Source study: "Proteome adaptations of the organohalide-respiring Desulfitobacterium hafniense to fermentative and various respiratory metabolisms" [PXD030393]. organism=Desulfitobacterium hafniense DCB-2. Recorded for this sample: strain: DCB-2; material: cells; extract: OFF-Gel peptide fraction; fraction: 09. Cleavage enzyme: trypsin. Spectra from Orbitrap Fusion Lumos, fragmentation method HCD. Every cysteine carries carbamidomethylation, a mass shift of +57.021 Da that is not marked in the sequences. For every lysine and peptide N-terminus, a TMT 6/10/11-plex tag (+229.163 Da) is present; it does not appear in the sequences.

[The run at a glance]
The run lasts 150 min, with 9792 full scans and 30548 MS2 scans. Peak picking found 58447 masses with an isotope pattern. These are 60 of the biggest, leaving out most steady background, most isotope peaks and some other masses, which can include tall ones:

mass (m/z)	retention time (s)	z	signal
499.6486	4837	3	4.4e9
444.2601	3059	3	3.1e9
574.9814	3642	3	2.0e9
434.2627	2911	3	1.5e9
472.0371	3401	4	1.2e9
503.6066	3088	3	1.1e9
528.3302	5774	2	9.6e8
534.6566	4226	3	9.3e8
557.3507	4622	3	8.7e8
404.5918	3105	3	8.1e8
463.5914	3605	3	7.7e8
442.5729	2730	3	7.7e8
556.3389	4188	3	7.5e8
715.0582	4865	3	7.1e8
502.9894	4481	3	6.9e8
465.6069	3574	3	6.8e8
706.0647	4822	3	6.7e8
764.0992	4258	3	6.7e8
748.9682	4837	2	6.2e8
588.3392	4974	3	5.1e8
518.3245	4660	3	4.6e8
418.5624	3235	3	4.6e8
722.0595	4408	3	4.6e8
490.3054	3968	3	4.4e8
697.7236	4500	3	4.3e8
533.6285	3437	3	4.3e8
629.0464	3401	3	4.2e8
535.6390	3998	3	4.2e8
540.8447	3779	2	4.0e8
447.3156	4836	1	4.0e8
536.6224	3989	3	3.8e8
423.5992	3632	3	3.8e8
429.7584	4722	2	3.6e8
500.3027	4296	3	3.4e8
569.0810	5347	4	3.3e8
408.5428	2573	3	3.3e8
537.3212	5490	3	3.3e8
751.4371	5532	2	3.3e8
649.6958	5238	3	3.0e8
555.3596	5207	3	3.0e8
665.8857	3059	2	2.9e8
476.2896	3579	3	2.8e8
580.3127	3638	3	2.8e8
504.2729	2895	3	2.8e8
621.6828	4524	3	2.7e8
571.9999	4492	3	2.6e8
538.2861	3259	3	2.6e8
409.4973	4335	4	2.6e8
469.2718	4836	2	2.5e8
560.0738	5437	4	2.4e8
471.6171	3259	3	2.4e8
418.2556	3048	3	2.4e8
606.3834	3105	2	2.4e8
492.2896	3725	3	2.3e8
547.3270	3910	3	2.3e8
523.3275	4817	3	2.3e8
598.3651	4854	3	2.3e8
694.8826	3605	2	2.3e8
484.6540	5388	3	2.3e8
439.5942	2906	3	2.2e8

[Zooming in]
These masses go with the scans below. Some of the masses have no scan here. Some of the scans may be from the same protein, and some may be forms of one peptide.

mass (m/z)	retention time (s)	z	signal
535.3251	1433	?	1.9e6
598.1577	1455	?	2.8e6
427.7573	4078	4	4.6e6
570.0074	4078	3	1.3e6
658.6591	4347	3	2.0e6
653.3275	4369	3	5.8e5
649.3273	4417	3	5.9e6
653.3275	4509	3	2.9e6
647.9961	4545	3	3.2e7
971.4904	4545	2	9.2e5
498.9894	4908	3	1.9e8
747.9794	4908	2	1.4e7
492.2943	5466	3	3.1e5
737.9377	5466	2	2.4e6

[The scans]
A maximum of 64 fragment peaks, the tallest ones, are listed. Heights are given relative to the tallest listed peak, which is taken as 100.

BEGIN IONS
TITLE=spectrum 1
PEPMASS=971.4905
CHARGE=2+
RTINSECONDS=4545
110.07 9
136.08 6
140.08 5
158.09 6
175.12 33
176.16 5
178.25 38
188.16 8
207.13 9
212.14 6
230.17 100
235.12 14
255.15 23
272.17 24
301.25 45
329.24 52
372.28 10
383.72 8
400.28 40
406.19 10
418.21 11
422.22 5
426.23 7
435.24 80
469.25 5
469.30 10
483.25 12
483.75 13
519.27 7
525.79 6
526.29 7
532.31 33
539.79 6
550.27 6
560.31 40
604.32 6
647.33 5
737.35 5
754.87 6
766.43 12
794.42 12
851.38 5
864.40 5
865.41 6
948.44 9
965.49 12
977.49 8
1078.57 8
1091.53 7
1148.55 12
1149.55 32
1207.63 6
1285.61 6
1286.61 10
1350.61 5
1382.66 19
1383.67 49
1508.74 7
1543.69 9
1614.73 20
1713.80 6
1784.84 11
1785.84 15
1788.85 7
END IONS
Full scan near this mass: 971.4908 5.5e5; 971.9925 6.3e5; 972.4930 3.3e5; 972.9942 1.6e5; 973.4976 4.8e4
Assigned peaks: 110.07: imm. H; 136.08: imm. Y; 158.09: y1-NH3; 175.12: y1; 207.13: internal-PH-CO; 230.17: intact tag; 235.12: internal-PH; 255.15: y2-NH3; 272.17: y2; 301.25: a1; 329.24: b1; 372.28: a2; 400.28: b2; 406.19: internal-PHGN; 418.21: y3-NH3; 422.22: internal-HGNI; 435.24: y3; 483.25: b7^2; 483.75: b7^2+i; 519.27: internal-PHGNI; 532.31: a3; 539.79: b8^2; 550.27: y4; 560.31: b3; 647.33: internal-PHGNIQ; 766.43: a5; 794.42: b5; 864.40: y6; 965.49: b7; 977.49: y7; 1078.57: b8; 1091.53: y8; 1148.55: y9; 1285.61: y10; 1286.61: y10+i; 1382.66: y11
Candidate sequences:
1. VACPHGNIQWDYPR (prob. 99%)
From: Ferredoxin-like protein (Dhaf_2773, B8FX78)

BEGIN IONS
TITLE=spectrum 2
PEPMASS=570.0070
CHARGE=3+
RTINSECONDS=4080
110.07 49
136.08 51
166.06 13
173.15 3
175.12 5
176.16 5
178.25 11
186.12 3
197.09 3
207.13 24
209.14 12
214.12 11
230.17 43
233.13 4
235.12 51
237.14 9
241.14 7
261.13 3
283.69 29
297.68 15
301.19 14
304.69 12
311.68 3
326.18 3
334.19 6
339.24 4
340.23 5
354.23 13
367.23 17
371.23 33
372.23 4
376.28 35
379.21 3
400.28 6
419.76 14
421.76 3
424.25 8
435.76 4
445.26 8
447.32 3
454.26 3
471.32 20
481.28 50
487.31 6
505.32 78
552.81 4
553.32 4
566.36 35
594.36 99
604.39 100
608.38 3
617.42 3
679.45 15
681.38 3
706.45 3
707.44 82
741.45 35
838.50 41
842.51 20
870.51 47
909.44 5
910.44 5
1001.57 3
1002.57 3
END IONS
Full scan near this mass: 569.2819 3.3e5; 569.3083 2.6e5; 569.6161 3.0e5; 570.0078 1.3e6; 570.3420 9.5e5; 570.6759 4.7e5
Assigned peaks: 110.07: imm. H; 136.08: imm. Y; 207.13: internal-PH-CO; 209.14: internal-HV-CO; 230.17: intact tag; 233.13: internal-YP-CO; 235.12: internal-PH; 237.14: internal-HV; 241.14: b3^2; 261.13: internal-YP; 297.68: b4^2; 334.19: internal-PHV; 339.24: a1; 354.23: b5^2; 367.23: b1; 371.23: y4^2; 376.28: y1; 419.76: y5^2; 424.25: b2; 435.76: b6^2; 481.28: b3; 487.31: y2-H2O; 505.32: y2; 552.81: b8^2; 553.32: b8^2+i; 566.36: a4; 594.36: b4; 604.39: y3; 679.45: a5; 707.44: b5; 741.45: y4; 838.50: y5; 842.51: a6; 870.51: b6; 1001.57: y6; 1002.57: y6+i
Candidate sequences:
1. HGGILYPHVEK (prob. 99%)
From: HAD-superfamily hydrolase, subfamily IA, variant 1 (Dhaf_1082, B8FZR8)

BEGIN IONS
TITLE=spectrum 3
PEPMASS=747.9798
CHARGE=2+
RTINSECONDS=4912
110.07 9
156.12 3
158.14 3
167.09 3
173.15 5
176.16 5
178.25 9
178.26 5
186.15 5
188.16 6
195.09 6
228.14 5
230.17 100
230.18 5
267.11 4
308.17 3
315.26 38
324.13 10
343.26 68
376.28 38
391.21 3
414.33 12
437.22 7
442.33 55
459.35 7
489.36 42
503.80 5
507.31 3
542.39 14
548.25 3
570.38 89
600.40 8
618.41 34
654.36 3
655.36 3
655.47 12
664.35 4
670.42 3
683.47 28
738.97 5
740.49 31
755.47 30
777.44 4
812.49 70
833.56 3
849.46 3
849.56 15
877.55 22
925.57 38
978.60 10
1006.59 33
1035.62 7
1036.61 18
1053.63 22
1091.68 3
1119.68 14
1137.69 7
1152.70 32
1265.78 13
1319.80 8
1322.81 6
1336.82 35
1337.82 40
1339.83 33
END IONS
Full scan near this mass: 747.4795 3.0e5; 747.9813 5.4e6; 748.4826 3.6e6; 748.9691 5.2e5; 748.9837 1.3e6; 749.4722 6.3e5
Assigned peaks: 110.07: imm. H; 167.09: internal-GH-CO; 195.09: internal-GH; 228.14: internal-VQ; 230.17: intact tag; 267.11: internal-HE; 308.17: internal-IGH; 315.26: a1; 324.13: internal-GHE; 343.26: b1; 376.28: y1; 414.33: a2; 437.22: internal-IGHE; 442.33: b2; 489.36: y2; 503.80: b7^2; 542.39: a3; 570.38: b3; 600.40: y3-H2O; 618.41: y3; 655.47: a4; 683.47: b4; 738.97: p-H2O^2; 740.49: b5; 755.47: y4; 812.49: y5; 849.56: a6; 877.55: b6; 925.57: y6; 978.60: a7; 1006.59: b7; 1035.62: y7-H2O; 1036.61: y7-NH3; 1053.63: y7; 1091.68: a8; 1119.68: b8; 1152.70: y8
Candidate sequences:
1. LVQIGHELK (prob. 99%)
From: Chemotaxis protein CheA (Dhaf_4155, B8FTS1)

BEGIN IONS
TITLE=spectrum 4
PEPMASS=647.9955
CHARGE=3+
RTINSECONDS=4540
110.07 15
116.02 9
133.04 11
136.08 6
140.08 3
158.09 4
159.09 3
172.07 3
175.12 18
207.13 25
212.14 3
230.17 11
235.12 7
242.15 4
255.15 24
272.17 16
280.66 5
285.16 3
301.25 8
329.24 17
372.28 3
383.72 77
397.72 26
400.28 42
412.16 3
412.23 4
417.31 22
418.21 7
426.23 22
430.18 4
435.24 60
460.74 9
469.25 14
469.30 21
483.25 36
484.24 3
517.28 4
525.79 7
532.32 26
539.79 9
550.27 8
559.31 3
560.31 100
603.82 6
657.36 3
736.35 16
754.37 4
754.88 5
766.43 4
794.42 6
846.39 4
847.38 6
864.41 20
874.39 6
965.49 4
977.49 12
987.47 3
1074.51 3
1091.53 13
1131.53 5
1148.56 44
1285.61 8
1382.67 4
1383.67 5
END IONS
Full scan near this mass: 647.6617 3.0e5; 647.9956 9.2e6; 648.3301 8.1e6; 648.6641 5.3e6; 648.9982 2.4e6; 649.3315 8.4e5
Same neutral mass as scan 1, at another charge and at about the same time. Shared peaks include scan 1's y3, y4, y6, y7, y8, y9, y10 and y11.
Assigned peaks: 110.07: imm. H; 133.04: imm. C(cam); 136.08: imm. Y; 158.09: y1-NH3; 159.09: imm. W; 172.07: internal-GN; 175.12: y1; 207.13: internal-PH-CO; 230.17: intact tag; 235.12: internal-PH; 242.15: internal-IQ; 255.15: y2-NH3; 272.17: y2; 285.16: internal-GNI; 301.25: a1; 329.24: b1; 372.28: a2; 397.72: b5^2; 400.28: b2; 418.21: y3-NH3; 426.23: b6^2; 430.18: internal-QWD; 435.24: y3; 483.25: b7^2; 532.32: a3; 539.79: b8^2; 550.27: y4; 560.31: b3; 603.82: b9^2; 657.36: b4; 736.35: y5; 754.37: b11^2; 754.88: b11^2+i; 766.43: a5; 794.42: b5; 846.39: y6-H2O; 847.38: y6-NH3; 864.41: y6; 965.49: b7; 977.49: y7; 1074.51: y8-NH3; 1091.53: y8; 1131.53: y9-NH3; 1148.56: y9; 1285.61: y10; 1382.67: y11; 1383.67: y11+i
Candidate sequences:
1. VACPHGNIQWDYPR (prob. 99%)
From: Ferredoxin-like protein (Dhaf_2773, B8FX78)

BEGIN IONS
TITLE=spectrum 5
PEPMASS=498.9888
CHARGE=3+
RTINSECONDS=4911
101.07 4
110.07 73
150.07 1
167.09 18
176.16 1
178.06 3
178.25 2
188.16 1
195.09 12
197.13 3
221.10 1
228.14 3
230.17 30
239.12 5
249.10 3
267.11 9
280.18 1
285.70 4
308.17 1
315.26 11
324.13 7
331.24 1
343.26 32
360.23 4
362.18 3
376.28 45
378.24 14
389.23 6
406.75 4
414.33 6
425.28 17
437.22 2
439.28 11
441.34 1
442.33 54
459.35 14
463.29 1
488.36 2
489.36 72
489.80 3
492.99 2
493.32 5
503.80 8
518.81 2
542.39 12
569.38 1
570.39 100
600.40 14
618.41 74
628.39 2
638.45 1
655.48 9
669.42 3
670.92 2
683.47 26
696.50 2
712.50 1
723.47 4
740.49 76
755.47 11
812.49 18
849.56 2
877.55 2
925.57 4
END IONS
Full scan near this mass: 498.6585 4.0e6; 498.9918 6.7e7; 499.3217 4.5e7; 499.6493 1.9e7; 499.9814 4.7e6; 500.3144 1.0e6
The same neutral mass as scan 3, at another charge and at about the same time. Shared peaks include that scan's b6, b7^2, y1, y2, y3, y4, y5 and y6.
Assigned peaks: 101.07: imm. Q; 110.07: imm. H; 167.09: internal-GH-CO; 195.09: internal-GH; 228.14: internal-VQ; 230.17: intact tag; 239.12: internal-HE-CO; 249.10: internal-HE-H2O; 267.11: internal-HE; 308.17: internal-IGH; 315.26: a1; 324.13: internal-GHE; 343.26: b1; 376.28: y1; 378.24: y4^2; 406.75: y5^2; 414.33: a2; 437.22: internal-IGHE; 439.28: b6^2; 442.33: b2; 463.29: y6^2; 489.36: y2; 492.99: p-H2O^3; 503.80: b7^2; 518.81: y7-NH3^2; 542.39: a3; 570.39: b3; 600.40: y3-H2O; 618.41: y3; 655.48: a4; 683.47: b4; 712.50: a5; 723.47: b5-NH3; 740.49: b5; 755.47: y4; 812.49: y5; 849.56: a6; 877.55: b6; 925.57: y6
Candidate sequences:
1. LVQIGHELK (prob. 99%)
From: Chemotaxis protein CheA (Dhaf_4155, B8FTS1)

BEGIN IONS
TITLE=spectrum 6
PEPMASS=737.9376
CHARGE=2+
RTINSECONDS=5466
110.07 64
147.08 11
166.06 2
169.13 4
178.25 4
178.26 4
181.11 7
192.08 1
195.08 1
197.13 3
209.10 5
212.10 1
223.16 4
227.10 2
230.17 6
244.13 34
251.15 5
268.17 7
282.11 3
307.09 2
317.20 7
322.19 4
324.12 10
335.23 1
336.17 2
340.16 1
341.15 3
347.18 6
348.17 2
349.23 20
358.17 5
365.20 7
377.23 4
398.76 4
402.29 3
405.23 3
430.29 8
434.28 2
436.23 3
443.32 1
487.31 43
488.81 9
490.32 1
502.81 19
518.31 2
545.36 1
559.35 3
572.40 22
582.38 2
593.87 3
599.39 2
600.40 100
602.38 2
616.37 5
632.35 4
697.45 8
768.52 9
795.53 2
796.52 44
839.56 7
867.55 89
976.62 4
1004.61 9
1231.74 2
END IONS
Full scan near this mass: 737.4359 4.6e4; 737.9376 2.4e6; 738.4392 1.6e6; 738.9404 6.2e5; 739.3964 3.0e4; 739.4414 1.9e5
Assigned peaks: 110.07: imm. H; 147.08: y1; 169.13: internal-PV-CO; 181.11: internal-AH-CO; 197.13: internal-PV; 209.10: internal-AH; 212.10: internal-NP; 223.16: internal-HL-CO; 227.10: y2-NH3; 230.17: intact tag; 244.13: y2; 251.15: internal-HL; 268.17: internal-GIP; 317.20: b1; 322.19: internal-AHL; 340.16: y3-H2O; 341.15: y3-NH3; 358.17: y3; 365.20: internal-HLN; 402.29: a2; 405.23: internal-PVAH; 430.29: b2; 436.23: internal-AHLN; 487.31: b3; 502.81: b8^2; 518.31: internal-PVAHL; 559.35: b9^2; 572.40: a4; 582.38: b4-H2O; 600.40: b4; 616.37: b10^2; 632.35: internal-PVAHLN; 697.45: b5; 768.52: a6; 796.52: b6; 839.56: a7; 867.55: b7; 976.62: a8; 1004.61: b8; 1231.74: b10
Candidate sequences:
1. SLGIPVAHLNPQ (prob. 99%)
From: Periplasmic binding protein (Dhaf_3249, B8G1L5)

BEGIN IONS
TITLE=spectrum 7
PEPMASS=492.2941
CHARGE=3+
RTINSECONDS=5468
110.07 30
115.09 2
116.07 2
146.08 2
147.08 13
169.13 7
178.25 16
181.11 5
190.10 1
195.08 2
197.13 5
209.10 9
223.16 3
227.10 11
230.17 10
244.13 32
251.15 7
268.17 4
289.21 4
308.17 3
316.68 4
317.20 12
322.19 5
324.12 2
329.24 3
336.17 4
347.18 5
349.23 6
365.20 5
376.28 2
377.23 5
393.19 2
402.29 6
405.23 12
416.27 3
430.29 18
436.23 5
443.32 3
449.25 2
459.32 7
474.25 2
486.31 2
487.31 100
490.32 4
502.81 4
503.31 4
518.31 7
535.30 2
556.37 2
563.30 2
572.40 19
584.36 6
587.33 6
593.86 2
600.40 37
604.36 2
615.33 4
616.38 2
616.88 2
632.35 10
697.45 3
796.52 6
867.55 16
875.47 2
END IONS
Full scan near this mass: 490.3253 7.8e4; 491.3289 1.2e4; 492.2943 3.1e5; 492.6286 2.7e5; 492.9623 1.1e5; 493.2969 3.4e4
Same neutral mass as scan 6, in a different charge state and at about the same time. Shared peaks include scan 6's b4, b5, b6, b7, b8^2, b10^2, y1 and y2.
Assigned peaks: 110.07: imm. H; 147.08: y1; 169.13: internal-PV-CO; 181.11: internal-AH-CO; 197.13: internal-PV; 209.10: internal-AH; 223.16: internal-HL-CO; 227.10: y2-NH3; 230.17: intact tag; 244.13: y2; 251.15: internal-HL; 268.17: internal-GIP; 289.21: a1; 308.17: internal-VAH; 317.20: b1; 322.19: internal-AHL; 365.20: internal-HLN; 402.29: a2; 405.23: internal-PVAH; 430.29: b2; 436.23: internal-AHLN; 459.32: a3; 487.31: b3; 502.81: b8^2; 503.31: b8^2+i; 518.31: internal-PVAHL; 572.40: a4; 600.40: b4; 616.38: b10^2; 616.88: b10^2+i; 632.35: internal-PVAHLN; 697.45: b5; 796.52: b6; 867.55: b7; 875.47: y8
Candidate sequences:
1. SLGIPVAHLNPQ (prob. 99%)
From: Periplasmic binding protein (Dhaf_3249, B8G1L5)

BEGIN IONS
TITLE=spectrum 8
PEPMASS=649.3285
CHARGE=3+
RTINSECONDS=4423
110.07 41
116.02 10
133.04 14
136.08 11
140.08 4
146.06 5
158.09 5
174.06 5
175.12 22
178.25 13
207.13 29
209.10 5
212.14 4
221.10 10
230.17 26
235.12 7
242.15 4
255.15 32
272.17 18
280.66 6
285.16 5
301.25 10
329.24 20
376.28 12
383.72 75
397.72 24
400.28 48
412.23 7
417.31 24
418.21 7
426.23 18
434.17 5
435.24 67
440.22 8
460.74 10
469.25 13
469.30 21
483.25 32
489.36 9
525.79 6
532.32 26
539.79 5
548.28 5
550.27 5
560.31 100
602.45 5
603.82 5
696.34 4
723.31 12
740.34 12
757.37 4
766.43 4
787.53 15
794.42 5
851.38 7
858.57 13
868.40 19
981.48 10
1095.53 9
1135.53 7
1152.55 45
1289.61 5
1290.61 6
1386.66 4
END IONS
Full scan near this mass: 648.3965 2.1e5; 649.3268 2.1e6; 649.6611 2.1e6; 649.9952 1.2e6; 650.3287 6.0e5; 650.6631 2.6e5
Compared with scan 1, the neutral mass is about 4.00 Da heavier. The peaks in common include scan 1's b3, b5, b7^2, b8^2, y1, y2, y3 and y4. Moved by the same mass: scan 1's y6 to 868.40, y7 to 981.48, y8 to 1095.53, y9 to 1152.55, y10 to 1289.61.
Assigned peaks: 110.07: imm. H; 133.04: imm. C(cam); 136.08: imm. Y; 158.09: y1-NH3; 175.12: y1; 207.13: internal-PH-CO; 230.17: intact tag; 235.12: internal-PH; 242.15: internal-IQ; 255.15: y2-NH3; 272.17: y2; 285.16: internal-GNI; 301.25: a1; 329.24: b1; 397.72: b5^2; 400.28: b2; 418.21: y3-NH3; 426.23: b6^2; 434.17: internal-QW(kyn)D; 435.24: y3; 483.25: b7^2; 532.32: a3; 539.79: b8^2; 550.27: y4; 560.31: b3; 603.82: b9^2; 723.31: y5-NH3; 740.34: y5; 766.43: a5; 794.42: b5; 851.38: y6-NH3; 868.40: y6; 981.48: y7; 1095.53: y8; 1135.53: y9-NH3; 1152.55: y9; 1289.61: y10; 1290.61: y10+i; 1386.66: y11
Candidate sequences:
1. VACPHGNIQW(kyn)DYPR (prob. 90%)
From: Ferredoxin-like protein (Dhaf_2773, B8FX78)

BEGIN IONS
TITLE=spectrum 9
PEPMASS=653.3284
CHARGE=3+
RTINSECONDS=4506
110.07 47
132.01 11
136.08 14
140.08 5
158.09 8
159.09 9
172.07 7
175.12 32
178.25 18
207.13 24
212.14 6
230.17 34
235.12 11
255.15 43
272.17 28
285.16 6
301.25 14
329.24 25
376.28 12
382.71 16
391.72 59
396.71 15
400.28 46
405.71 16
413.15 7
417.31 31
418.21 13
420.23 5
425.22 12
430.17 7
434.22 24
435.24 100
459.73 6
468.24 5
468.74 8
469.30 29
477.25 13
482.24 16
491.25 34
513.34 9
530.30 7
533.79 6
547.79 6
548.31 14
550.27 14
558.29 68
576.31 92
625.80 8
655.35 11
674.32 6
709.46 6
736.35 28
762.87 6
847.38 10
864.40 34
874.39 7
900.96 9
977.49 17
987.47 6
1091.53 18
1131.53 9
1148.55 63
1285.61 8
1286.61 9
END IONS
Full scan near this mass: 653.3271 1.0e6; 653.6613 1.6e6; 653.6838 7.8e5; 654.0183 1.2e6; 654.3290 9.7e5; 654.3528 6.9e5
Against scan 1, the neutral mass is about 16.00 Da heavier. The peaks in common include scan 1's y2, y3, y4, y6, y7, y8, y9 and y10. Moved by the same mass, divided by the ion's charge: scan 1's b7^2 to 491.25, b8^2 to 547.79.
Assigned peaks: 110.07: imm. H; 136.08: imm. Y; 158.09: y1-NH3; 159.09: imm. W; 172.07: internal-GN; 175.12: y1; 230.17: intact tag; 255.15: y2-NH3; 272.17: y2; 285.16: internal-GNI; 301.25: a1; 329.24: b1; 396.71: b5-H2O^2; 400.28: b2; 405.71: b5^2; 418.21: y3-NH3; 425.22: b6-H2O^2; 430.17: internal-QWD; 434.22: b6^2; 435.24: y3; 482.24: b7-H2O^2; 491.25: b7^2; 547.79: b8^2; 550.27: y4; 655.35: b4-H2O; 736.35: y5; 847.38: y6-NH3; 864.40: y6; 977.49: y7; 1091.53: y8; 1131.53: y9-NH3; 1148.55: y9; 1285.61: y10; 1286.61: y10+i
Candidate sequences:
1. VACP(ox)HGNIQWDYPR (prob. 65%)
2. VACPH(ox)GNIQWDYPR (prob. 5%)
The fragments leave the site open.
From: Ferredoxin-like protein (Dhaf_2773, B8FX78), if the peptide is right

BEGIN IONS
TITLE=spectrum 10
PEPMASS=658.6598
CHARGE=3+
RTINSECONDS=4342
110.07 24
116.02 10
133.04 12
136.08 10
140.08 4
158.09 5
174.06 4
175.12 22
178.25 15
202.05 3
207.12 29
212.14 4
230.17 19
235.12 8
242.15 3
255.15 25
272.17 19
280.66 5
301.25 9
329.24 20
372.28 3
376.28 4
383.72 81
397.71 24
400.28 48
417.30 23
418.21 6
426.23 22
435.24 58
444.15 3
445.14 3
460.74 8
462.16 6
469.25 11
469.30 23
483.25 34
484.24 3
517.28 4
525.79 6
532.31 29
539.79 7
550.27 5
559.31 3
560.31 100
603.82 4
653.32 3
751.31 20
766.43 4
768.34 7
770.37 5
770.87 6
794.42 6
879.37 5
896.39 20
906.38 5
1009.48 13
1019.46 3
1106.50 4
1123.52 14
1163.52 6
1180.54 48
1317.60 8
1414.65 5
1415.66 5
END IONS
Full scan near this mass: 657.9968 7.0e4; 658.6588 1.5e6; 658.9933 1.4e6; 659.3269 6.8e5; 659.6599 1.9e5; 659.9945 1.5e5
Relative to scan 1, the neutral mass is about 31.99 Da heavier. The peaks in common include that scan's b3, b5, b7^2, b8^2, y1, y2, y3 and y4. Shifted by that mass: that scan's y6 to 896.39, y7 to 1009.48, y8 to 1123.52, y9 to 1180.54, y10 to 1317.60.
Assigned peaks: 110.07: imm. H; 133.04: imm. C(cam); 136.08: imm. Y; 158.09: y1-NH3; 175.12: y1; 207.12: internal-PH-CO; 230.17: intact tag; 235.12: internal-PH; 242.15: internal-IQ; 255.15: y2-NH3; 272.17: y2; 301.25: a1; 329.24: b1; 372.28: a2; 397.71: b5^2; 400.28: b2; 418.21: y3-NH3; 426.23: b6^2; 435.24: y3; 462.16: internal-QW(diox)D; 483.25: b7^2; 532.31: a3; 539.79: b8^2; 550.27: y4; 560.31: b3; 603.82: b9^2; 751.31: y5-NH3; 766.43: a5; 768.34: y5; 770.37: b11^2; 770.87: b11^2+i; 794.42: b5; 879.37: y6-NH3; 896.39: y6; 1009.48: y7; 1106.50: y8-NH3; 1123.52: y8; 1163.52: y9-NH3; 1180.54: y9; 1317.60: y10; 1414.65: y11; 1415.66: y11+i
Candidate sequences:
1. VACPHGNIQW(diox)DYPR (prob. 90%)
From: Ferredoxin-like protein (Dhaf_2773, B8FX78)

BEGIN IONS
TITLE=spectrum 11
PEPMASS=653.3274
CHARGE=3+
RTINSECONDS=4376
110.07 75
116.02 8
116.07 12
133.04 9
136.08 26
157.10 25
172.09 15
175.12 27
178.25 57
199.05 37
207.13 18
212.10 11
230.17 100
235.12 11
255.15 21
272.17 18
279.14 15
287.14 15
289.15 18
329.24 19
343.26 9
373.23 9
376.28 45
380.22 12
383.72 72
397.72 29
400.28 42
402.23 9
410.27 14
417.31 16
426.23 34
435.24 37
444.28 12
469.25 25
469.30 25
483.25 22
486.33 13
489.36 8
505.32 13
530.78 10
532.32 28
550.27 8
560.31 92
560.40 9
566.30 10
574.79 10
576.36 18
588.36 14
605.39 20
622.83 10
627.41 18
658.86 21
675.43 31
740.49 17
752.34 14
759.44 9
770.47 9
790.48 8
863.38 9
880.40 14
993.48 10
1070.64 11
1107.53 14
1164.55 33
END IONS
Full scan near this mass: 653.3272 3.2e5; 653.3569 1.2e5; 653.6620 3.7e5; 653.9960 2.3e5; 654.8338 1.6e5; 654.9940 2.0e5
Against scan 1, the neutral mass is about 15.99 Da heavier. Recurring here: scan 1's b1, b2, b3, b7^2, y1, y2, y3 and y4. Shifted by that mass: scan 1's y6 to 880.40, y7 to 993.48, y8 to 1107.53, y9 to 1164.55.
Assigned peaks: 110.07: imm. H; 133.04: imm. C(cam); 136.08: imm. Y; 175.12: y1; 207.13: internal-PH-CO; 230.17: intact tag; 235.12: internal-PH; 255.15: y2-NH3; 272.17: y2; 329.24: b1; 397.72: b5^2; 400.28: b2; 426.23: b6^2; 435.24: y3; 483.25: b7^2; 532.32: a3; 550.27: y4; 560.31: b3; 752.34: y5; 863.38: y6-NH3; 880.40: y6; 993.48: y7; 1107.53: y8; 1164.55: y9
Candidate sequences:
1. VACPHGNIQW(ox)DYPR (prob. 90%)
From: Ferredoxin-like protein (Dhaf_2773, B8FX78)

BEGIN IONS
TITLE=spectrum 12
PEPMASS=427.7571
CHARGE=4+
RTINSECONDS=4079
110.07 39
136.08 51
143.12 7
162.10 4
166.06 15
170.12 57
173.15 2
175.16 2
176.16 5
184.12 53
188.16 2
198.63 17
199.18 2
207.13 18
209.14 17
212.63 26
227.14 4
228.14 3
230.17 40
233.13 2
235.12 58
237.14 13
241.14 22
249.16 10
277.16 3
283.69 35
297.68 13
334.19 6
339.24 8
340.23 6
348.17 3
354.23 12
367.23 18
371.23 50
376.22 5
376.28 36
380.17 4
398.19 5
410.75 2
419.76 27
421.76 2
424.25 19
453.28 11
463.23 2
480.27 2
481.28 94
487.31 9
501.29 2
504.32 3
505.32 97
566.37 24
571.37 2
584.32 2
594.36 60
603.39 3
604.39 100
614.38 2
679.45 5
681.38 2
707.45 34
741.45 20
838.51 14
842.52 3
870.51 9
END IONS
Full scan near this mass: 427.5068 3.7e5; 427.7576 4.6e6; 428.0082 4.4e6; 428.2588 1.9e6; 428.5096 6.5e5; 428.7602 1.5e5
Same neutral mass as scan 2, in a different charge state and at about the same time. The peaks in common include that scan's b6, y1, y2, y3, y4, y4^2, y5 and y5^2.
Assigned peaks: 110.07: imm. H; 136.08: imm. Y; 184.12: b1^2; 207.13: internal-PH-CO; 209.14: internal-HV-CO; 212.63: b2^2; 228.14: internal-GGI; 230.17: intact tag; 235.12: internal-PH; 237.14: internal-HV; 241.14: b3^2; 249.16: internal-LY-CO; 277.16: internal-LY; 297.68: b4^2; 334.19: internal-PHV; 339.24: a1; 354.23: b5^2; 367.23: b1; 371.23: y4^2; 376.28: y1; 398.19: internal-YPH; 410.75: y5-H2O^2; 419.76: y5^2; 424.25: b2; 453.28: a3; 463.23: internal-PHVE; 481.28: b3; 487.31: y2-H2O; 501.29: y6^2; 505.32: y2; 566.37: a4; 594.36: b4; 604.39: y3; 614.38: y8^2; 679.45: a5; 707.45: b5; 741.45: y4; 838.51: y5; 842.52: a6; 870.51: b6
Candidate sequences:
1. HGGILYPHVEK (prob. 99%)
From: HAD-superfamily hydrolase, subfamily IA, variant 1 (Dhaf_1082, B8FZR8)

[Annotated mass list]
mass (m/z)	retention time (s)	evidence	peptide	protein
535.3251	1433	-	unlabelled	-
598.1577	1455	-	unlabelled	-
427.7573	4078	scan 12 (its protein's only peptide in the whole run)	HGGILYPHVEK	HAD-superfamily hydrolase, subfamily IA, variant 1 (B8FZR8) (rests on one peptide)
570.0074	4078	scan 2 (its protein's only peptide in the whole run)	HGGILYPHVEK	HAD-superfamily hydrolase, subfamily IA, variant 1 (B8FZR8) (rests on one peptide)
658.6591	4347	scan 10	VACPHGNIQW(diox)DYPR	Ferredoxin-like protein (B8FX78)
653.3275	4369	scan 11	VACPHGNIQW(ox)DYPR	Ferredoxin-like protein (B8FX78)
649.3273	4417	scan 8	VACPHGNIQW(kyn)DYPR	Ferredoxin-like protein (B8FX78)
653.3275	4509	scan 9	VACP(ox)HGNIQWDYPR (uncertain)	Ferredoxin-like protein (B8FX78), if the peptide is right
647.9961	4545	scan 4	VACPHGNIQWDYPR	Ferredoxin-like protein (B8FX78)
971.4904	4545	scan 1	VACPHGNIQWDYPR	Ferredoxin-like protein (B8FX78)
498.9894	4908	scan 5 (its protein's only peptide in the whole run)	LVQIGHELK	Chemotaxis protein CheA (B8FTS1) (rests on one peptide)
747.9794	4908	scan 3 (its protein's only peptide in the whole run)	LVQIGHELK	Chemotaxis protein CheA (B8FTS1) (rests on one peptide)
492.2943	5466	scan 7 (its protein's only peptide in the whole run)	SLGIPVAHLNPQ	Periplasmic binding protein (B8G1L5) (rests on one peptide)
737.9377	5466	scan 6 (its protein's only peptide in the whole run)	SLGIPVAHLNPQ	Periplasmic binding protein (B8G1L5) (rests on one peptide)